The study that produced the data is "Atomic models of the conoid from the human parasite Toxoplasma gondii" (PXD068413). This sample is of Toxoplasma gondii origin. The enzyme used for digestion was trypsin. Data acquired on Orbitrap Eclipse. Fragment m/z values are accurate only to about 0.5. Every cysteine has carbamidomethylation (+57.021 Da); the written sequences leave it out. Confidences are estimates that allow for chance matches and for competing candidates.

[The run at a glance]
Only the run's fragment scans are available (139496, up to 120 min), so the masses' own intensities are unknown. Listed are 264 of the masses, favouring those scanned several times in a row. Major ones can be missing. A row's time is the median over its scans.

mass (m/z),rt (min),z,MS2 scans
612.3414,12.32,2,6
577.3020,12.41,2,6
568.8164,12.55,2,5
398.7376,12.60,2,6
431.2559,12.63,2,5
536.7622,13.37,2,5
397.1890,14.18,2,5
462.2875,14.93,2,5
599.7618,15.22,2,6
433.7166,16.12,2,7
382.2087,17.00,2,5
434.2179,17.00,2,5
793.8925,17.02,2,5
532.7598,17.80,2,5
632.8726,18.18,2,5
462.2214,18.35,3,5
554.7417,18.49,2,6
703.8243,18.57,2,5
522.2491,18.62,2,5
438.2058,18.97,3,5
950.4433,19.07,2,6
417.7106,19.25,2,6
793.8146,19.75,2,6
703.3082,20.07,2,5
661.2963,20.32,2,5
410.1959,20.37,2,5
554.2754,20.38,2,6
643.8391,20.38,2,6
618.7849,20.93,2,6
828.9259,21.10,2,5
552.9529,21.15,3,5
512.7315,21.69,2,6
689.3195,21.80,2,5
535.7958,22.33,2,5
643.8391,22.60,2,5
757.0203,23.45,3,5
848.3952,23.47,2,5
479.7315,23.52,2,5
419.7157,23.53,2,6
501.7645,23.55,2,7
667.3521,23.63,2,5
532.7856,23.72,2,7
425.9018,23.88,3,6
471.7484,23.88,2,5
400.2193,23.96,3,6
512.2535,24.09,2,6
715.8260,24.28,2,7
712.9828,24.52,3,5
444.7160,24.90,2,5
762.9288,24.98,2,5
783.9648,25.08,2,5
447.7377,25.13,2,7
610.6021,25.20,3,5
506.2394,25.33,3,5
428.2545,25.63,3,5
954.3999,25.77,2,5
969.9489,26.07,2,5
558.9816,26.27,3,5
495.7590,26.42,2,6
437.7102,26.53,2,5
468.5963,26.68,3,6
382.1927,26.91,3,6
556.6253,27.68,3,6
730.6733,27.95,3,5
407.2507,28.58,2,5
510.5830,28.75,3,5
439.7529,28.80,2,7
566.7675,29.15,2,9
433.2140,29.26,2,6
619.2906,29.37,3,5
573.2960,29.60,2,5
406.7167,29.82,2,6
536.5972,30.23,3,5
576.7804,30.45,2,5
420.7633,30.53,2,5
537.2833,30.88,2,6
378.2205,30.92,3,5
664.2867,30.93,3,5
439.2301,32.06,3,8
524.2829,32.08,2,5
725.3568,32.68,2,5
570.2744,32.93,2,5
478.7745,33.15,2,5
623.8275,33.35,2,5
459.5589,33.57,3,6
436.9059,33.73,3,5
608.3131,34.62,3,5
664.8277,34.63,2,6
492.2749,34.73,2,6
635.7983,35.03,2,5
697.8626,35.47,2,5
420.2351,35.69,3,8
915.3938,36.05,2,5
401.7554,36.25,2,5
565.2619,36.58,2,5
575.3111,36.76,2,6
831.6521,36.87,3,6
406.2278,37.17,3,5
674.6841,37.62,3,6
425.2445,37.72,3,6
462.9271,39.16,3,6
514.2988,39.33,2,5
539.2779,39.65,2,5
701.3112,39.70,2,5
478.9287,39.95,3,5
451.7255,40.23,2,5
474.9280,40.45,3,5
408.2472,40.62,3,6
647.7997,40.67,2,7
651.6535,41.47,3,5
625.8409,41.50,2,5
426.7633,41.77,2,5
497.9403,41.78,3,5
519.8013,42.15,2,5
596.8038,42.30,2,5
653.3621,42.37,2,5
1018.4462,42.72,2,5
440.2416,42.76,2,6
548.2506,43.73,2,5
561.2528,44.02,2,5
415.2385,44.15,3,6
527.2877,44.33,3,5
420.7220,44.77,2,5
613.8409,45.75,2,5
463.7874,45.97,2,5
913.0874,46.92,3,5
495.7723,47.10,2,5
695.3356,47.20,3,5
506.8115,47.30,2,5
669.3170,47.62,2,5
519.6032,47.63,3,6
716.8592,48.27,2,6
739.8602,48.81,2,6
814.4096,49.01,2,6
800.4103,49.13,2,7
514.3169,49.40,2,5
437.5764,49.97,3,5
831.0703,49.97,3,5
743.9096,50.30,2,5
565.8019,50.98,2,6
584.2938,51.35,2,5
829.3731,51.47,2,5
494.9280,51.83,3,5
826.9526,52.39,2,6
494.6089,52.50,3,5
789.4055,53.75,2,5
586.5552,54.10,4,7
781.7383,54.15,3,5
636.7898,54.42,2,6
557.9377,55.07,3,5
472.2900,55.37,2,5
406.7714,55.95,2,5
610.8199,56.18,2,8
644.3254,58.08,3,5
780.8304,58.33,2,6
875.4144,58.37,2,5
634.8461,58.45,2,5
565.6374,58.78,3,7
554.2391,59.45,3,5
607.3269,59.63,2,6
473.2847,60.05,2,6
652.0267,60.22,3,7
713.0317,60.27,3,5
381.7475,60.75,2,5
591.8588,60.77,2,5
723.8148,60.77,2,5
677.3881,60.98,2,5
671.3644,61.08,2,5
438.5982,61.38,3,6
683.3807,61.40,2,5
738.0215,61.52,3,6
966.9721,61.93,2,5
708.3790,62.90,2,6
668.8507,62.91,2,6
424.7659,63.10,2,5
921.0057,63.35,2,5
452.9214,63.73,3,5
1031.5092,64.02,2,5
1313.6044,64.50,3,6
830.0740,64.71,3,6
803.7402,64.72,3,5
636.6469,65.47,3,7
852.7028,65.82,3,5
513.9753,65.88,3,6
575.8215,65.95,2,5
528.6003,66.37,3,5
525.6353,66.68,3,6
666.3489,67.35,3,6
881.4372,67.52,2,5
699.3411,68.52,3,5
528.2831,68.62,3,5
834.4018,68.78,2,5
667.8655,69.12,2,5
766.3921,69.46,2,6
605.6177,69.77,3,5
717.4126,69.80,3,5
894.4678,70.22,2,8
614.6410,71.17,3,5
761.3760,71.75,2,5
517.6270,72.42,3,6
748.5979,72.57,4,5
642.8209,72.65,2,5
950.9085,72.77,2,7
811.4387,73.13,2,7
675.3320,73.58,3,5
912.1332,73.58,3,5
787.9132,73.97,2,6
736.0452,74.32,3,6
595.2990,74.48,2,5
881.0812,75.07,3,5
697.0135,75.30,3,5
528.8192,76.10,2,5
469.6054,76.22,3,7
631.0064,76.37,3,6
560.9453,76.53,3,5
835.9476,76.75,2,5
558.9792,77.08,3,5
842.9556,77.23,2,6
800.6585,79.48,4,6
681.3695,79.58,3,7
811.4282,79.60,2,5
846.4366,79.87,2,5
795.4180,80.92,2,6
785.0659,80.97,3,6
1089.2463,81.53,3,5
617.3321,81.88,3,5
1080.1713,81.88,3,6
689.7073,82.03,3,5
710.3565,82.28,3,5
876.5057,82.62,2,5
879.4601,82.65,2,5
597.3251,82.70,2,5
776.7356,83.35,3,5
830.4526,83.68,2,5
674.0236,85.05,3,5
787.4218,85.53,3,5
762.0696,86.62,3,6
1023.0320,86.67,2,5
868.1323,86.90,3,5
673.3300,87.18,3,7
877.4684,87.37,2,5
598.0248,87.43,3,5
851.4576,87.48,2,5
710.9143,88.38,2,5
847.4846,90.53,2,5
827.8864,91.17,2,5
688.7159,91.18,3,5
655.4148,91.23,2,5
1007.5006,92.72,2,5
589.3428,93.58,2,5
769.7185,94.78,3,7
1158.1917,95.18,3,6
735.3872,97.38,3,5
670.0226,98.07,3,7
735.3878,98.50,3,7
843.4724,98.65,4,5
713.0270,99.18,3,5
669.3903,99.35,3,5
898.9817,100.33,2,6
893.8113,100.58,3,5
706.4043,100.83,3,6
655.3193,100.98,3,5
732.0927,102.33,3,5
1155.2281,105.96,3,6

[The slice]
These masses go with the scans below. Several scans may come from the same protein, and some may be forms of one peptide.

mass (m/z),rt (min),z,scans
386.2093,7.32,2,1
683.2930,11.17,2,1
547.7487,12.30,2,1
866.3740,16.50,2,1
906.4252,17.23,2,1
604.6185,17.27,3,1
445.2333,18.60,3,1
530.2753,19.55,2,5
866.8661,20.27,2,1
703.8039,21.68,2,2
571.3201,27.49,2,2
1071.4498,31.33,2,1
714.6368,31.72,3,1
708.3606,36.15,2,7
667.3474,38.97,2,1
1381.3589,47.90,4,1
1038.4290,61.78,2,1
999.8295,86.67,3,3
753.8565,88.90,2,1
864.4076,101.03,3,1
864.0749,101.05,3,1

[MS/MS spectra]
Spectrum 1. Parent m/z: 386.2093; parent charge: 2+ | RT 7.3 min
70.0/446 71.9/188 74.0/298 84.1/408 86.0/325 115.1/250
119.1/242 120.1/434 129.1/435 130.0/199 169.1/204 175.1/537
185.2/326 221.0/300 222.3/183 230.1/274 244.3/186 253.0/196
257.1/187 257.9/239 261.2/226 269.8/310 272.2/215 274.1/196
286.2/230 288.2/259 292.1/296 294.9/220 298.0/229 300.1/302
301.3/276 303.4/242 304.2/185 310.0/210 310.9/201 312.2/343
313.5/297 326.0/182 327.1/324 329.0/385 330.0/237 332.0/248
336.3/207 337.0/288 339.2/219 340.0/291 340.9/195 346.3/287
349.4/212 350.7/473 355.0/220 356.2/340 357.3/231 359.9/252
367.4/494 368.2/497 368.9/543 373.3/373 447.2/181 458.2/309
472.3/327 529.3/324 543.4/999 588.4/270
Candidate peptides: unknown

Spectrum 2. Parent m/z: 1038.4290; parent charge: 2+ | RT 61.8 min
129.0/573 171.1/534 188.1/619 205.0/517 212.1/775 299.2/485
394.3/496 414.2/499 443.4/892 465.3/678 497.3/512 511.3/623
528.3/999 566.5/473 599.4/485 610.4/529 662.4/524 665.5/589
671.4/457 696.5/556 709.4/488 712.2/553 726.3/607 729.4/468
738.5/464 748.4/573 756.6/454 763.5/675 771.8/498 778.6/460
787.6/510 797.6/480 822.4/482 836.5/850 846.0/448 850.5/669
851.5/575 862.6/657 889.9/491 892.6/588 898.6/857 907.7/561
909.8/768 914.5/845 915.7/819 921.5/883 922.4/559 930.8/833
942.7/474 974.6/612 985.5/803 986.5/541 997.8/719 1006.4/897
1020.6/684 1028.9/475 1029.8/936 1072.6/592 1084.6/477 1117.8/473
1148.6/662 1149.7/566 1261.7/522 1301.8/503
Candidate peptides: {"QSPNSNDALYAHDFEGM[+15.9949]Y picked at isotope +1": 0.55, "none of these": 0.45}
From: Microneme protein MIC9 (MIC9, S8ERA6), if the peptide is right
Annotated peaks:
- y5, 662.4
- y7 +HD, 914.5
- y8 +A, 985.5
- y9 +Y, 1148.6
- y10 +L, 1261.7
- b6-H2O, 610.4
- b7-NH3, 726.3
- a2, 188.1
- parent-H2O++, 1028.9
- y8 isotope, 986.5
- y9 isotope, 1149.7

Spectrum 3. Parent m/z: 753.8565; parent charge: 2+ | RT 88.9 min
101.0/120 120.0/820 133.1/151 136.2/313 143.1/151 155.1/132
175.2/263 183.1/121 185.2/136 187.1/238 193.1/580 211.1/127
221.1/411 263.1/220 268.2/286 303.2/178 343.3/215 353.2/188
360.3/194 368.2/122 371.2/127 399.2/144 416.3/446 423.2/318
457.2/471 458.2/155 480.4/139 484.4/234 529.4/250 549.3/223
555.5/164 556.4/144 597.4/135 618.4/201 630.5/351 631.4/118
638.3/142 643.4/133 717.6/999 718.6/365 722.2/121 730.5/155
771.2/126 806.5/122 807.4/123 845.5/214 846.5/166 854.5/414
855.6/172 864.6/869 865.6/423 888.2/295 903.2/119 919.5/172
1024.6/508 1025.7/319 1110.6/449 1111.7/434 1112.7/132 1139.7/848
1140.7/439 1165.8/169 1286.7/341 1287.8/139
Candidate peptides: {"GYFDCFSTILQR": 0.99}
From: Mitochondrial carrier superfamily protein (TGME49_242460, A0A125YHX8)
Annotated peaks:
- y1 +R, 175.2
- y2 +Q, 303.2
- y3 +L, 416.3
- y4 +I, 529.4
- y5 +T, 630.5
- y6 +S, 717.6
- y7 +F, 864.6
- y8 +C, 1024.6
- y9 +D, 1139.7
- y10 +F, 1286.7
- b2 +GY, 221.1
- b3 +F, 368.2
- b5 +DC, 643.4
- y3-NH3, 399.2
- a2, 193.1
- F immonium, 120.0
- Y immonium, 136.2
- y5 isotope, 631.4
- y6 isotope, 718.6
- y7 isotope, 865.6
- y8 isotope, 1025.7
- y9 isotope, 1140.7
- y10 isotope, 1287.8

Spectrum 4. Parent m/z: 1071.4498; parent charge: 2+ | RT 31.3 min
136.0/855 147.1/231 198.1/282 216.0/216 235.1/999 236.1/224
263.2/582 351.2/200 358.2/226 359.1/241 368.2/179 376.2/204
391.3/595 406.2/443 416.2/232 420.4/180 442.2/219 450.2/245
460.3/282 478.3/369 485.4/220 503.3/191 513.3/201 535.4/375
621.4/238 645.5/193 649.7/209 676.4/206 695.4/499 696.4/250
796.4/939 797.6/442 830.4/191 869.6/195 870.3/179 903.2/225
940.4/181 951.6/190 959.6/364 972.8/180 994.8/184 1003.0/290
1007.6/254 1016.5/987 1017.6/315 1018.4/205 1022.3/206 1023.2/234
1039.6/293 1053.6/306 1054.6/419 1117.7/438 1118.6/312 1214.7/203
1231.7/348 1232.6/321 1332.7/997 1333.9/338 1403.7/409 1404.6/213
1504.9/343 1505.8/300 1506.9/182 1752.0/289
Candidate peptides: {"YVQSCTATNTGYTCECVK": 0.99}
From: Microneme protein MIC9 (MIC9, S8ERA6)
Annotated peaks:
- y1 +K, 147.1
- y3 +CV, 406.2
- y4 +E, 535.4
- y5 +C, 695.4
- y6 +T, 796.4
- y7 +Y, 959.6
- y8 +G, 1016.5
- y9 +T, 1117.7
- y10 +N, 1231.7
- y11 +T, 1332.7
- y12 +A, 1403.7
- y13 +T, 1504.9
- y15 +SC, 1752.0
- y16++ +Q, 940.4
- b2 +YV, 263.2
- b3 +Q, 391.3
- b4 +S, 478.3
- y10-NH3, 1214.7
- b4-H2O, 460.3
- b5-NH3, 621.4
- b9-H2O, 1007.6
- a2, 235.1
- y5 isotope, 696.4
- y6 isotope, 797.6
- y8 isotope, 1017.6
- y9 isotope, 1118.6
- y10 isotope, 1232.6
- y11 isotope, 1333.9
- y12 isotope, 1404.6
- y13 isotope, 1505.8

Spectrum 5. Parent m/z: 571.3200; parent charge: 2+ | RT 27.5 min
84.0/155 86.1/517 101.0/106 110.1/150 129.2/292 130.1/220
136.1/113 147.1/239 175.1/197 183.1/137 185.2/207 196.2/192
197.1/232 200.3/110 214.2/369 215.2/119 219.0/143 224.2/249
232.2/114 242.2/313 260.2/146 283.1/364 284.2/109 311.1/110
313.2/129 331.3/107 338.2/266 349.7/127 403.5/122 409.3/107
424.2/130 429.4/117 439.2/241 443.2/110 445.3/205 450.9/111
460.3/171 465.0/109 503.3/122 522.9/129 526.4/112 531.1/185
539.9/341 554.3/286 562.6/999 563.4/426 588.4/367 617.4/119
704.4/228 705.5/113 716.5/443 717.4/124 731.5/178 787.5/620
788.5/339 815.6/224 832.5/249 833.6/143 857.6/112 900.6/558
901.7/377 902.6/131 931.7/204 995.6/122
Candidate peptides: {"QLLAQQEVGR": 0.99}
From: Mitochondrial carrier superfamily protein (TGME49_242460, A0A125YHX8)
Annotated peaks:
- y1 +R, 175.1
- y2 +G, 232.2
- y3 +V, 331.3
- y4 +E, 460.3
- y5 +Q, 588.4
- y6 +Q, 716.5
- y7 +A, 787.5
- y8 +L, 900.6
- y8++, 450.9
- b2 +QL, 242.2
- b5 +LAQ, 554.3
- y3-H2O, 313.2
- y9-H2O, 995.6
- b2-H2O, 224.2
- b3-NH3, 338.2
- b4-NH3, 409.3
- a5, 526.4
- a2 or y2-H2O, 214.2
- parent-H2O++, 562.6
- L/I immonium, 86.1
- y6 isotope, 717.4
- y7 isotope, 788.5
- y8 isotope, 901.7

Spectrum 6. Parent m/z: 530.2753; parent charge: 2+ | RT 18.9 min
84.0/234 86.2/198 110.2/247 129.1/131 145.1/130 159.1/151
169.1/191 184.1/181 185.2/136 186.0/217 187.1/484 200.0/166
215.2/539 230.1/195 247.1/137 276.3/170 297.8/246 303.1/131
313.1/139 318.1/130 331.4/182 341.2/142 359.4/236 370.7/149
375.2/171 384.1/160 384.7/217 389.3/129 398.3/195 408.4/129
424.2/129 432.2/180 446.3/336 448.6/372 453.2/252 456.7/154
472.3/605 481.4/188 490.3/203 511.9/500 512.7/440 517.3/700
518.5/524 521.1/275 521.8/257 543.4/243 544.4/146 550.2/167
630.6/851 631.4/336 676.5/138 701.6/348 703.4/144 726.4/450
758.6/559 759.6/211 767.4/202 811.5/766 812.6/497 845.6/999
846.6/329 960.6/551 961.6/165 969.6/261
Candidate peptides: {"VDSGASALSPR": 0.99}
From: Mitochondrial carrier superfamily protein (TGME49_242460, A0A125YHX8)
Annotated peaks:
- y4, 472.3
- y5 +A, 543.4
- y6 +S, 630.6
- y7 +A, 701.6
- y8 +G, 758.6
- y9 +S, 845.6
- y10 +D, 960.6
- b2 +VD, 215.2
- b6, 517.3
- a2, 187.1
- a4, 331.4
- y3 or b4, 359.4
- L/I immonium, 86.2
- y6 isotope, 631.4
- y8 isotope, 759.6
- y9 isotope, 846.6
- y10 isotope, 961.6

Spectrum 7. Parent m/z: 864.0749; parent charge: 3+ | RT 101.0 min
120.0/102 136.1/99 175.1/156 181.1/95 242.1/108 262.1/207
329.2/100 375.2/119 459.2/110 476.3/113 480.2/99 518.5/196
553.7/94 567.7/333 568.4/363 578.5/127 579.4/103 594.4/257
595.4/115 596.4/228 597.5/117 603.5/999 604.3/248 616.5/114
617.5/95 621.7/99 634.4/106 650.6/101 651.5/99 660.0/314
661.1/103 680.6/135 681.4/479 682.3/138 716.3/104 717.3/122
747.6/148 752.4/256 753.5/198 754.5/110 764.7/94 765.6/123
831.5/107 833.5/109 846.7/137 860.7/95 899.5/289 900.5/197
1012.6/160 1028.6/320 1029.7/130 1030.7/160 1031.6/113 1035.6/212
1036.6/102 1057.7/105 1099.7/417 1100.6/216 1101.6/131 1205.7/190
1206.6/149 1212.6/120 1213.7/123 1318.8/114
Candidate peptides: {"QLSPAVTYGLCSTLAEFASCCVR": 0.99}
From: Mitochondrial carrier superfamily protein (TGME49_242460, A0A125YHX8)
Annotated peaks:
- y1 +R, 175.1
- y4 +CCV, 594.4
- y5 +S, 681.4
- y6 +A, 752.4
- y7 +F, 899.5
- y8 +E, 1028.6
- y9 +A, 1099.7
- y10 +L, 1212.6
- b2 +QL, 242.1
- b3 +S, 329.2
- b6 +PAV, 596.4
- b8 +TY, 860.7
- b10 +GL, 1030.7
- b16++, 846.7
- b5-NH3, 480.2
- b6-H2O, 578.5
- b10-H2O, 1012.6
- a6, 568.4
- F immonium, 120.0
- Y immonium, 136.1
- y4 isotope, 595.4
- b6 isotope, 597.5
- y5 isotope, 682.3
- y7 isotope, 900.5
- y8 isotope, 1029.7
- b10 isotope, 1031.6
- y9 isotope, 1100.6

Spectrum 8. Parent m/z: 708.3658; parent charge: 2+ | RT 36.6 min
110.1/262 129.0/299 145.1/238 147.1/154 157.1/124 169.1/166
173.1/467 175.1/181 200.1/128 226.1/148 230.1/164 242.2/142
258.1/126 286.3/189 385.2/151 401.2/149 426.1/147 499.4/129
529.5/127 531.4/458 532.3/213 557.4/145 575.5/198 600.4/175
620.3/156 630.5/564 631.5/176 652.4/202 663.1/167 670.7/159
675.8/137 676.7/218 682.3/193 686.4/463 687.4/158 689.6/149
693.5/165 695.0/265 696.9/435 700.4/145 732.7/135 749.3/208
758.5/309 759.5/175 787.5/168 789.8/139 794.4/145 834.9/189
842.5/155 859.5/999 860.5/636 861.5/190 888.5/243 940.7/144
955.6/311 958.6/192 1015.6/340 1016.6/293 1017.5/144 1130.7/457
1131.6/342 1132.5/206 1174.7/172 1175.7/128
Candidate peptides: {"TALDGVTQVGNANR": 0.99}
From: Mitochondrial carrier superfamily protein (TGME49_242460, A0A125YHX8)
Annotated peaks:
- y1 +R, 175.1
- y5, 531.4
- y6 +V, 630.5
- y7 +Q, 758.5
- y8 +T, 859.5
- y9 +V, 958.6
- y10 +G, 1015.6
- y11 +D, 1130.7
- b2 +TA, 173.1
- b3 +L, 286.3
- b4 +D, 401.2
- b6 +GV, 557.4
- y8-NH3, 842.5
- a2, 145.1
- y5 isotope, 532.3
- y6 isotope, 631.5
- y7 isotope, 759.5
- y8 isotope, 860.5
- y11 isotope, 1131.6

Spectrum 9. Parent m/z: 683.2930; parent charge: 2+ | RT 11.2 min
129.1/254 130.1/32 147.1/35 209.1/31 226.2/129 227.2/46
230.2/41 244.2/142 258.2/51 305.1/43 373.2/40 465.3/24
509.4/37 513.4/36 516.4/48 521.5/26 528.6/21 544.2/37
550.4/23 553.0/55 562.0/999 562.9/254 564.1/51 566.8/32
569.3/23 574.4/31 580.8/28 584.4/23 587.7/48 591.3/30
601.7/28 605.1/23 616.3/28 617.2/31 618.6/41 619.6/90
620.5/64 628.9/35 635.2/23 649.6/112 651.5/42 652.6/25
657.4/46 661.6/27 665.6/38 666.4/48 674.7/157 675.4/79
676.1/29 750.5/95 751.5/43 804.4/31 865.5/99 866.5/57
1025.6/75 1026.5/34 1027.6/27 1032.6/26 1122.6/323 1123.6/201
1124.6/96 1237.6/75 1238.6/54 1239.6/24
Candidate peptides: {"KDPCDTSPCGTK": 0.99}
From: Microneme protein MIC9 (MIC9, S8ERA6)
Annotated peaks:
- y1 +K, 147.1
- y3 +GT, 305.1
- y4 +C, 465.3
- y6 +SP, 649.6
- y7 +T, 750.5
- y8 +D, 865.5
- y9 +C, 1025.6
- y9++, 513.4
- y10 +P, 1122.6
- y10++, 562.0
- y11 +D, 1237.6
- y11++, 619.6
- b2 +KD, 244.2
- b5 +PCD, 616.3
- b7 +TS, 804.4
- y1-H2O, 129.1
- b2-H2O, 226.2
- parent-H2O++, 674.7
- y7 isotope, 751.5
- y8 isotope, 866.5
- y9 isotope, 1026.5
- y10 isotope, 1123.6
- y11 isotope, 1238.6

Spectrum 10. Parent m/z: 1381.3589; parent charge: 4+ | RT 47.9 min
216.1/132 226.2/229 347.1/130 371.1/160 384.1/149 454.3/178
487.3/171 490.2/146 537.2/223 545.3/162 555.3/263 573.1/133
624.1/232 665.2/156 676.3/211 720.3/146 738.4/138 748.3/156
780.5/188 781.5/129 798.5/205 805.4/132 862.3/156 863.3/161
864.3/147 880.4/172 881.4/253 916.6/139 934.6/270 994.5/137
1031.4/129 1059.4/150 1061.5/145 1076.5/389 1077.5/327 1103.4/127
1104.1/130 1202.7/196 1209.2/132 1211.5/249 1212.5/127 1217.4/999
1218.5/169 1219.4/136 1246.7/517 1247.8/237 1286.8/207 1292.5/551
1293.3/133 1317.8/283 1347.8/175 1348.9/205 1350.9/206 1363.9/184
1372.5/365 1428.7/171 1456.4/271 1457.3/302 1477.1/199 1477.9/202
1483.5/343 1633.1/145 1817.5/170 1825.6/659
Candidate peptides: unassigned

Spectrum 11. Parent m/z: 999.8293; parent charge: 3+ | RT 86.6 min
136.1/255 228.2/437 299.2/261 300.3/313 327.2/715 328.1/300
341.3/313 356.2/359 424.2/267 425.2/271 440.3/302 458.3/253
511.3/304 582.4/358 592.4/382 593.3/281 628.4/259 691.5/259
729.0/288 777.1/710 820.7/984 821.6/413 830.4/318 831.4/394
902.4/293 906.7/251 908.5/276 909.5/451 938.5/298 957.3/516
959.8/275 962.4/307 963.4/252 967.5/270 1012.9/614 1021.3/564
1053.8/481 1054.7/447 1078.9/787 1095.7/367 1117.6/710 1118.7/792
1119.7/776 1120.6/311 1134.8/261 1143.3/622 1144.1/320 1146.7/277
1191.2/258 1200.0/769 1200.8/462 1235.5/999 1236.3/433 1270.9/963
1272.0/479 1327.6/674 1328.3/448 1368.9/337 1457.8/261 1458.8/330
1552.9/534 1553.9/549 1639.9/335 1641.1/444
Candidate peptides: {"GTSVLAALEDQCISPSGTDEKFVSSLASK": 0.90}
From: Myosin-D (Q9XYF6)
Annotated peaks:
- y6, 592.4
- y7 +V, 691.5
- y10 +EKF, 1095.7
- y13 +GTD, 1368.9
- y15 +PS, 1552.9
- y15++, 777.1
- y16 +S, 1639.9
- y16++, 820.7
- y18++ +CI, 957.3
- y19++ +Q, 1021.3
- y20++ +D, 1078.9
- y21++ +E, 1143.3
- y22++ +L, 1200.0
- y23++ +A, 1235.5
- y24++ +A, 1270.9
- y25++ +L, 1327.6
- b5, 458.3
- b4-H2O, 327.2
- y15 isotope, 1553.9

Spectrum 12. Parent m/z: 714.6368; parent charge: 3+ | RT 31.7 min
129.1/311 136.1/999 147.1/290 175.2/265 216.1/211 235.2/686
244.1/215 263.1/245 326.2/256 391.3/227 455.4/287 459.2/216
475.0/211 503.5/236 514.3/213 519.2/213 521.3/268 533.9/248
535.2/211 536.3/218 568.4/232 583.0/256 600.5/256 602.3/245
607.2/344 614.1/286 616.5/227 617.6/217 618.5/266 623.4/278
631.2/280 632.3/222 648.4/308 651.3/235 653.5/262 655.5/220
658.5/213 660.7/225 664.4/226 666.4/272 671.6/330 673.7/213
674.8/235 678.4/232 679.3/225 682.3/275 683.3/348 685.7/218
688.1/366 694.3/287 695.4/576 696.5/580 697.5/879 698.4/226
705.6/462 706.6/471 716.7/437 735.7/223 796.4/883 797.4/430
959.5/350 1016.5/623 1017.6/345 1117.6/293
The same neutral mass as scan 4, in a different charge state and at about the same time. Shared peaks include that scan's b3, y1, y4, y5, y6, y7, y8 and y9.
Candidate peptides: {"YVQSCTATNTGYTCECVK": 0.99}
From: Microneme protein MIC9 (MIC9, S8ERA6)
Annotated peaks:
- y1 +K, 147.1
- y4 +ECV, 535.2
- y5 +C, 695.4
- y6 +T, 796.4
- y7 +Y, 959.5
- y8 +G, 1016.5
- y9 +T, 1117.6
- y10++ +N, 616.5
- b2 +YV, 263.1
- b3 +Q, 391.3
- a2, 235.2
- Y immonium, 136.1
- y6 isotope, 797.4
- y8 isotope, 1017.6

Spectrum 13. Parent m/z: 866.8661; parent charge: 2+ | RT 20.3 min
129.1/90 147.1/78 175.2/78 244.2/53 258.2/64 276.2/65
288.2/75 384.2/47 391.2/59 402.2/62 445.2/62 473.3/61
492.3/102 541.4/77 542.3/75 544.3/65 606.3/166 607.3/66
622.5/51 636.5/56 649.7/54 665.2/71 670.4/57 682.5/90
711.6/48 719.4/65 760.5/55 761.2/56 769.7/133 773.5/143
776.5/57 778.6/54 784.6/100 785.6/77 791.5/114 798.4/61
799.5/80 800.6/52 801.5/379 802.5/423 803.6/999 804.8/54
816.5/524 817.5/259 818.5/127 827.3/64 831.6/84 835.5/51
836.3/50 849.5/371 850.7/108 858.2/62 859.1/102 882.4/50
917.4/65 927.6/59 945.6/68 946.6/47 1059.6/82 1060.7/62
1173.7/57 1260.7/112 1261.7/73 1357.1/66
Candidate peptides: {"N[+0.9840]GDGGASNNEPLNTDEK": 0.98}
From: Mitochondrial carrier superfamily protein (TGME49_242460, A0A125YHX8)
Annotated peaks:
- y1 +K, 147.1
- y2 +E, 276.2
- y3 +D, 391.2
- y4 +T, 492.3
- y5 +N, 606.3
- y6 +L, 719.4
- y7 +P, 816.5
- y8 +E, 945.6
- y9 +N, 1059.6
- y10 +N, 1173.7
- y11 +S, 1260.7
- b3 +N[+0.9840]GD, 288.2
- b5 +GG, 402.2
- b10, 917.4
- y1-H2O, 129.1
- y2-H2O, 258.2
- y7-H2O, 798.4
- y7-NH3, 799.5
- y8-H2O, 927.6
- b5-H2O, 384.2
- a6, 445.2
- y5 isotope, 607.3
- y7-NH3 isotope, 800.6
- y7 isotope, 817.5
- y8 isotope, 946.6
- y9 isotope, 1060.7
- y11 isotope, 1261.7

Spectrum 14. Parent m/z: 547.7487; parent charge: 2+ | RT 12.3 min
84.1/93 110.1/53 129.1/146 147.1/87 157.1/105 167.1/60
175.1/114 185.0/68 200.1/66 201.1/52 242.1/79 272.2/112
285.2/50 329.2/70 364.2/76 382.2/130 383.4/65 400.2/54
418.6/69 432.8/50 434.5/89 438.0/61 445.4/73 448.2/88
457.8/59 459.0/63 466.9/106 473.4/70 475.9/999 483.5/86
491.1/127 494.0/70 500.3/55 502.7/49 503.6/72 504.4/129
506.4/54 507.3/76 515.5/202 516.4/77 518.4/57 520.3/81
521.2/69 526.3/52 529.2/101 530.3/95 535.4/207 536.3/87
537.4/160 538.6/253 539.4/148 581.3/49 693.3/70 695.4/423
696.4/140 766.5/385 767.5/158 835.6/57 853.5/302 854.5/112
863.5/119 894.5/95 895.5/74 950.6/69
Candidate peptides: {"SGPSACSSVSR": 0.99}
From: Mitochondrial carrier superfamily protein (TGME49_242460, A0A125YHX8)
Annotated peaks:
- y1 +R, 175.1
- y4 +SVS, 448.2
- y5 +S, 535.4
- y6 +C, 695.4
- y7 +A, 766.5
- y8 +S, 853.5
- y9 +P, 950.6
- y9++, 475.9
- y10++ +G, 504.4
- b3 +SGP, 242.1
- b4 +S, 329.2
- b5 +A, 400.2
- y5-NH3, 518.4
- y8-H2O, 835.6
- y9-H2O++, 466.9
- b5-H2O, 382.2
- y5 isotope, 536.3
- y6 isotope, 696.4
- y7 isotope, 767.5
- y8 isotope, 854.5

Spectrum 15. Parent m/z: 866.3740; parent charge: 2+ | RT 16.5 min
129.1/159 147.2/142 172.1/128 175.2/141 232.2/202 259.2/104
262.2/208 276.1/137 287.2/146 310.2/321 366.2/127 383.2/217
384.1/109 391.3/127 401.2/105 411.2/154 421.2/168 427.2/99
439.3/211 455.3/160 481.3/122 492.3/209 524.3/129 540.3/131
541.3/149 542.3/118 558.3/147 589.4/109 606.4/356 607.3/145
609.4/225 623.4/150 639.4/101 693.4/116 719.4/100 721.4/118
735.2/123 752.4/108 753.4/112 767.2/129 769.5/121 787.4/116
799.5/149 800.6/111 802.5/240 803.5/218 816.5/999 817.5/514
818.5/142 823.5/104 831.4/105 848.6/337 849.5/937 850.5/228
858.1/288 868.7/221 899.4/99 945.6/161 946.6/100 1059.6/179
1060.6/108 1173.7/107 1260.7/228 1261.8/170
Against scan 13, the neutral mass is about 0.98 Da lighter. Shared peaks include that scan's y4, y5, y6, y7, y8, y9, y10 and y11.
Candidate peptides: {"NGDGGASNNEPLNTDEK": 0.99}
From: Mitochondrial carrier superfamily protein (TGME49_242460, A0A125YHX8)
Annotated peaks:
- y1 +K, 147.2
- y2 +E, 276.1
- y3 +D, 391.3
- y4 +T, 492.3
- y5 +N, 606.4
- y6 +L, 719.4
- y7 +P, 816.5
- y8 +E, 945.6
- y9 +N, 1059.6
- y10 +N, 1173.7
- y11 +S, 1260.7
- b2 +NG, 172.1
- b3 +D, 287.2
- b5 +GG, 401.2
- b9, 787.4
- y1-H2O, 129.1
- y5-NH3, 589.4
- y7-NH3, 799.5
- b5-H2O, 383.2
- b6-NH3, 455.3
- b7-H2O, 541.3
- b9-H2O, 769.5
- b10-NH3, 899.4
- a3 or y2-NH3, 259.2
- y5 isotope, 607.3
- y7 isotope, 817.5
- y8 isotope, 946.6
- y9 isotope, 1060.6
- y11 isotope, 1261.8

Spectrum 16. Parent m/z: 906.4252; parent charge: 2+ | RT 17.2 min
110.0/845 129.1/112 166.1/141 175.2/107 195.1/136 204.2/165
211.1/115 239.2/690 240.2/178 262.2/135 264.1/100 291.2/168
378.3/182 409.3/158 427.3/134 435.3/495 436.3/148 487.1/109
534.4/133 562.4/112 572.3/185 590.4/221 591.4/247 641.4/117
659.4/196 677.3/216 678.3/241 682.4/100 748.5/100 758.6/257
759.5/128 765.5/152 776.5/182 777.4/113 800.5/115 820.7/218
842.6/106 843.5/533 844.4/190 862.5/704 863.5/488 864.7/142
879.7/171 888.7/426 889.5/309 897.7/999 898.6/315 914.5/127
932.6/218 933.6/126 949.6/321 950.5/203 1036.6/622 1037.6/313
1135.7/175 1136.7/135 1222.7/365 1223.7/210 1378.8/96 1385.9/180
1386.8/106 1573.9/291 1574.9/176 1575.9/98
Candidate peptides: {"HTSTYSVSSPSSGVGSSGK": 0.99}
From: Mitochondrial carrier superfamily protein (TGME49_242460, A0A125YHX8)
Annotated peaks:
- y2 +GK, 204.2
- y3 +S, 291.2
- y4 +S, 378.3
- y5 +G, 435.3
- y6 +V, 534.4
- y7 +G, 591.4
- y8 +S, 678.3
- y9 +S, 765.5
- y10 +P, 862.5
- y11 +S, 949.6
- y12 +S, 1036.6
- y13 +V, 1135.7
- y14 +S, 1222.7
- y15 +Y, 1385.9
- y17 +ST, 1573.9
- b2 +HT, 239.2
- b4 +ST, 427.3
- b5 +Y, 590.4
- b6 +S, 677.3
- b7 +V, 776.5
- b9 +SS, 950.5
- b4-H2O, 409.3
- b5-H2O, 572.3
- b6-H2O, 659.4
- b7-H2O, 758.6
- a2, 211.1
- a5, 562.4
- a7 or y9-NH3, 748.5
- b9-H2O or y11-NH3, 932.6
- parent-H2O++, 897.7
- y5 isotope, 436.3
- b7-H2O isotope, 759.5
- b7 isotope, 777.4
- y12 isotope, 1037.6
- y13 isotope, 1136.7
- y14 isotope, 1223.7
- y15 isotope, 1386.8
- y17 isotope, 1574.9

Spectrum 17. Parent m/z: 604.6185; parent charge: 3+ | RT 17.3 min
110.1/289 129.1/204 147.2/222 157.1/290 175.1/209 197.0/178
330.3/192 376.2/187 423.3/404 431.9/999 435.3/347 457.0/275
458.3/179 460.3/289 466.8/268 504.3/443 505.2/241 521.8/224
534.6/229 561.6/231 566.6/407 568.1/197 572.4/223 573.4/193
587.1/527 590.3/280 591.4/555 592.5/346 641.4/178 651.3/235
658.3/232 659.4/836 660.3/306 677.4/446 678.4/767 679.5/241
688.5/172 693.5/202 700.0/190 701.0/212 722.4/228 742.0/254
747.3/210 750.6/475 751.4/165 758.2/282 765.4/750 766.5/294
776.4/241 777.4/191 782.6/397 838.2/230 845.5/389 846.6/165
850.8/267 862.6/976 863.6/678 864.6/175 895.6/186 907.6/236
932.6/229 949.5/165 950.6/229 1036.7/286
Same neutral mass as scan 16, at another charge and at about the same time. Shared peaks include that scan's b9, y5, y7, y8, y9, y10, y11 and y12.
Candidate peptides: {"HTSTYSVSSPSSGVGSSGK": 0.99}
From: Mitochondrial carrier superfamily protein (TGME49_242460, A0A125YHX8)
Annotated peaks:
- y1 +K, 147.2
- y5, 435.3
- y7 +GV, 591.4
- y8 +S, 678.4
- y9 +S, 765.4
- y10 +P, 862.6
- y10++, 431.9
- y11 +S, 949.5
- y12 +S, 1036.7
- y15++ +YSV, 693.5
- y18++ +TST, 838.2
- b5, 590.3
- b6 +S, 677.4
- b7 +V, 776.4
- b9 +SS, 950.6
- b11++ +PS, 568.1
- b6-H2O, 659.4
- b8-H2O or y10-NH3, 845.5
- H immonium, 110.1
- b6-H2O isotope, 660.3
- y8 isotope, 679.5
- y9 isotope, 766.5

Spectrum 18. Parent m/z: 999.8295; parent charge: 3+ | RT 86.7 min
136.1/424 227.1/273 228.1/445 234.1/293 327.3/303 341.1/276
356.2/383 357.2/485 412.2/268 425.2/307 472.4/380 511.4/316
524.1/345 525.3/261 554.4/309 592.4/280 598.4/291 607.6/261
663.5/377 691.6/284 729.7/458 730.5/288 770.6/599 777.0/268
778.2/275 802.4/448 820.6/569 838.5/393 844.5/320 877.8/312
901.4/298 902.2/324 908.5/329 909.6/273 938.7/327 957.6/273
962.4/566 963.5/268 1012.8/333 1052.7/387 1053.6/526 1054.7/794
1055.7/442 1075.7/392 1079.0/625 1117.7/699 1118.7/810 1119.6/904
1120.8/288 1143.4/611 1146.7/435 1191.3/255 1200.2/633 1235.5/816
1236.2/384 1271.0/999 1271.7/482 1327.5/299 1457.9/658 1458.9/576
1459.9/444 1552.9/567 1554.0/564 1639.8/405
The same precursor as scan 11 and at about the same time. Recurring here: that scan's y15++, y16, y16++, y20++, y21++, y23++, y24++ and y25++.
Candidate peptides: {"GTSVLAALEDQCISPSGTDEKFVSSLASK": 0.90}
From: Myosin-D (Q9XYF6)
Annotated peaks:
- y2 +SK, 234.1
- y6, 592.4
- y7 +V, 691.6
- y8 +F, 838.5
- y15, 1552.9
- y15++, 777.0
- y16 +S, 1639.8
- y16++, 820.6
- y20++, 1079.0
- y21++ +E, 1143.4
- y23++ +AL, 1235.5
- y24++ +A, 1271.0
- y25++ +L, 1327.5
- b10, 957.6
- b3-H2O, 228.1
- y15 isotope, 1554.0

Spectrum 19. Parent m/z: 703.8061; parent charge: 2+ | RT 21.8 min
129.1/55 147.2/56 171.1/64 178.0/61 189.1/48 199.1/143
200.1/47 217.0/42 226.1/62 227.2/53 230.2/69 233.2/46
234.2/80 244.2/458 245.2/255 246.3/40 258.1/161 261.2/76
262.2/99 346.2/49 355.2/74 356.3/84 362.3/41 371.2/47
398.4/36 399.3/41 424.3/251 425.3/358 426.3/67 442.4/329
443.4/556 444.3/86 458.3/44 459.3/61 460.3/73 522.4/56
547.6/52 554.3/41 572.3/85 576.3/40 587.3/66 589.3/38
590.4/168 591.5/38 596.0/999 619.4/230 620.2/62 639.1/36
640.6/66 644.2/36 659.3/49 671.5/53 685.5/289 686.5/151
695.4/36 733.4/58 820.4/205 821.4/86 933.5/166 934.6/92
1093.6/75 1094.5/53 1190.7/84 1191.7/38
Candidate peptides: {"TDPCLSNPCGASK": 0.99}
From: Microneme protein MIC9 (MIC9, S8ERA6)
Annotated peaks:
- y1 +K, 147.2
- y2 +S, 234.2
- y4 +GA, 362.3
- y5 +C, 522.4
- y6 +P, 619.4
- y7 +N, 733.4
- y8 +S, 820.4
- y9 +L, 933.5
- y10 +C, 1093.6
- y11 +P, 1190.7
- y11++, 596.0
- b2 +TD, 217.0
- b5 +PCL, 587.3
- y1-H2O, 129.1
- b2-H2O, 199.1
- a2, 189.1
- y6 isotope, 620.2
- y8 isotope, 821.4
- y9 isotope, 934.6
- y10 isotope, 1094.5
- y11 isotope, 1191.7

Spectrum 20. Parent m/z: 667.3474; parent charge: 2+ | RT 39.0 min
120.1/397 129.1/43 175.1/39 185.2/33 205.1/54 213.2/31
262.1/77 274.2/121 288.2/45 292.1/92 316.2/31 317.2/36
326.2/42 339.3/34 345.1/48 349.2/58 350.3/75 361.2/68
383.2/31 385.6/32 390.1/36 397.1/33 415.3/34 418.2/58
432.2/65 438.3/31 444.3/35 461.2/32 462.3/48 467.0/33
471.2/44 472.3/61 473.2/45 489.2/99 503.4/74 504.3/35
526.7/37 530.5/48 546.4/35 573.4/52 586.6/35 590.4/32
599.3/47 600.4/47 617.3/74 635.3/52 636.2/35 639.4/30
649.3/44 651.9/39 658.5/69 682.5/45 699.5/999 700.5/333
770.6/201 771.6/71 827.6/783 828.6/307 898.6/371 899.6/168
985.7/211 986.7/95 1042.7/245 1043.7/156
Candidate peptides: {"GSFGSAGAPVAAVSR": 0.99}
From: Mitochondrial carrier superfamily protein (TGME49_242460, A0A125YHX8)
Annotated peaks:
- y1 +R, 175.1
- y2 +S, 262.1
- y3 +V, 361.2
- y4 +A, 432.2
- y5 +A, 503.4
- y7 +PV, 699.5
- y7++, 350.3
- y8 +A, 770.6
- y9 +G, 827.6
- y10 +A, 898.6
- y11 +S, 985.7
- y12 +G, 1042.7
- b3 +GSF, 292.1
- b4 +G, 349.2
- b8, 635.3
- y4-NH3, 415.3
- y7-NH3, 682.5
- b3-H2O, 274.2
- b5-H2O, 418.2
- b6-H2O, 489.2
- b7-H2O, 546.4
- b8-H2O, 617.3
- parent-H2O++, 658.5
- F immonium, 120.1
- y7 isotope, 700.5
- y8 isotope, 771.6
- y9 isotope, 828.6
- y10 isotope, 899.6
- y11 isotope, 986.7
- y12 isotope, 1043.7

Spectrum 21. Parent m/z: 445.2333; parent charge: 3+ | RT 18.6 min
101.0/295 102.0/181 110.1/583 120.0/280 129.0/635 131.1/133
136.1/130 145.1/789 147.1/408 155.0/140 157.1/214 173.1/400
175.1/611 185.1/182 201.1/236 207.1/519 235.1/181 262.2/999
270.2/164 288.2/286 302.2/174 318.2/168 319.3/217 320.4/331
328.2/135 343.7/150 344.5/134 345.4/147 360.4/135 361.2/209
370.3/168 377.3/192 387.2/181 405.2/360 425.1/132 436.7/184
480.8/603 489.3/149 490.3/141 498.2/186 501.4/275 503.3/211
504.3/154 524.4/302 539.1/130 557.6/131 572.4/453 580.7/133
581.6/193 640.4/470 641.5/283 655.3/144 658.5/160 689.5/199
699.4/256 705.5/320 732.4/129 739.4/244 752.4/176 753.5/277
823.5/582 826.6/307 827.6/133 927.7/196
The same neutral mass as scan 20, in a different charge state, but 20 min earlier. Recurring here: scan 20's y1, y2, y3, y5 and y7.
Candidate peptides: {"GSFGSAGAPVAAVSR": 0.95}
From: Mitochondrial carrier superfamily protein (TGME49_242460, A0A125YHX8)
Annotated peaks:
- y1 +R, 175.1
- y2 +S, 262.2
- y3 +V, 361.2
- y5 +AA, 503.3
- y7 +PV, 699.4
- b2 +GS, 145.1
- b8++, 318.2
- b9 +P, 732.4
- b14++, 580.7
- y1-H2O, 157.1
- b6-H2O, 489.3
- F immonium, 120.0

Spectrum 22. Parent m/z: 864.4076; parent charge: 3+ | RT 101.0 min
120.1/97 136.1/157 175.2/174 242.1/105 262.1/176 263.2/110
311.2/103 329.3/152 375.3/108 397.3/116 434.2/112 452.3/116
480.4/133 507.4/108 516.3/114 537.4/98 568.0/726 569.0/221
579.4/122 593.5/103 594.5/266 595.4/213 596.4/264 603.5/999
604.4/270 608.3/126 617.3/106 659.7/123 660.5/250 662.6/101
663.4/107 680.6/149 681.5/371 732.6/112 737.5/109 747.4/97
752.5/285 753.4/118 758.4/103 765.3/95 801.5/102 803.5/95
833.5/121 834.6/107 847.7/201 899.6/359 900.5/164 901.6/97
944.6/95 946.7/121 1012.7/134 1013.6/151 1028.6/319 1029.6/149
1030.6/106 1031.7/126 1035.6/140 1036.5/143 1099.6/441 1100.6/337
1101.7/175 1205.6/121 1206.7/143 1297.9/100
Candidate peptides: {"QLSPAVTYGLCSTLAEFASCCVR picked at isotope +1": 0.99}
From: Mitochondrial carrier superfamily protein (TGME49_242460, A0A125YHX8)
Annotated peaks:
- y1 +R, 175.2
- y4 +CCV, 594.5
- y5 +S, 681.5
- y6 +A, 752.5
- y7 +F, 899.6
- y8 +E, 1028.6
- y9 +A, 1099.6
- b3 +QLS, 329.3
- y5-H2O, 663.4
- b3-H2O, 311.2
- b5-NH3, 480.4
- b10-H2O, 1012.7
- b14-H2O++, 737.5
- b18-H2O++, 946.7
- Y immonium, 136.1
- y6 isotope, 753.4
- y7 isotope, 900.5
- y8 isotope, 1029.6
- y9 isotope, 1100.6

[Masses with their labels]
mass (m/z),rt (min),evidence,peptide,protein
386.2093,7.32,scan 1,no label,-
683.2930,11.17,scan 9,KDPCDTSPCGTK,MIC9
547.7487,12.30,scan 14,SGPSACSSVSR,Mitochondrial carrier superfamily protein (A0A125YHX8)
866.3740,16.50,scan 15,NGDGGASNNEPLNTDEK,Mitochondrial carrier superfamily protein (A0A125YHX8)
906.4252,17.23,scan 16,HTSTYSVSSPSSGVGSSGK,Mitochondrial carrier superfamily protein (A0A125YHX8)
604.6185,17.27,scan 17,HTSTYSVSSPSSGVGSSGK,Mitochondrial carrier superfamily protein (A0A125YHX8)
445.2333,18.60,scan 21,GSFGSAGAPVAAVSR,Mitochondrial carrier superfamily protein (A0A125YHX8)
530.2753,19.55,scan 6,VDSGASALSPR,Mitochondrial carrier superfamily protein (A0A125YHX8)
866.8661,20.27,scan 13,N[+0.9840]GDGGASNNEPLNTDEK,Mitochondrial carrier superfamily protein (A0A125YHX8)
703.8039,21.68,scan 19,TDPCLSNPCGASK,MIC9
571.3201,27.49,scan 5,QLLAQQEVGR,Mitochondrial carrier superfamily protein (A0A125YHX8)
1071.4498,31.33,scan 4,YVQSCTATNTGYTCECVK,MIC9
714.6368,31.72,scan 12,YVQSCTATNTGYTCECVK,MIC9
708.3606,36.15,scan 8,TALDGVTQVGNANR,Mitochondrial carrier superfamily protein (A0A125YHX8)
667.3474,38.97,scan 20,GSFGSAGAPVAAVSR,Mitochondrial carrier superfamily protein (A0A125YHX8)
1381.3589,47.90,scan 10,no label,-
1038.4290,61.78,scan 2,QSPNSNDALYAHDFEGM[+15.9949]Y picked at isotope +1 (uncertain),"MIC9, if the peptide is right"
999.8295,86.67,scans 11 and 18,GTSVLAALEDQCISPSGTDEKFVSSLASK,Myosin-D (Q9XYF6)
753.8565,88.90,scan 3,GYFDCFSTILQR,Mitochondrial carrier superfamily protein (A0A125YHX8)
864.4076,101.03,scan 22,QLSPAVTYGLCSTLAEFASCCVR picked at isotope +1,Mitochondrial carrier superfamily protein (A0A125YHX8)
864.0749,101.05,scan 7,QLSPAVTYGLCSTLAEFASCCVR,Mitochondrial carrier superfamily protein (A0A125YHX8)

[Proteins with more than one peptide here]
- Scans 3, 5, 6, 7, 8, 13, 14, 15, 16, 17, 20, 21 and 22: 9 peptides of Mitochondrial carrier superfamily protein (TGME49_242460, A0A125YHX8). These scans cover residues 96-114, 127-148, 156-170, 183-196, 242-274, 391-402 and 458-474 of its 486 residues.
- Scans 4, 9, 12 and 19: 3 peptides of Microneme protein MIC9 (MIC9, S8ERA6). These scans cover residues 110-121 and 207-237 of its 300 residues. Scan 2 may belong here too.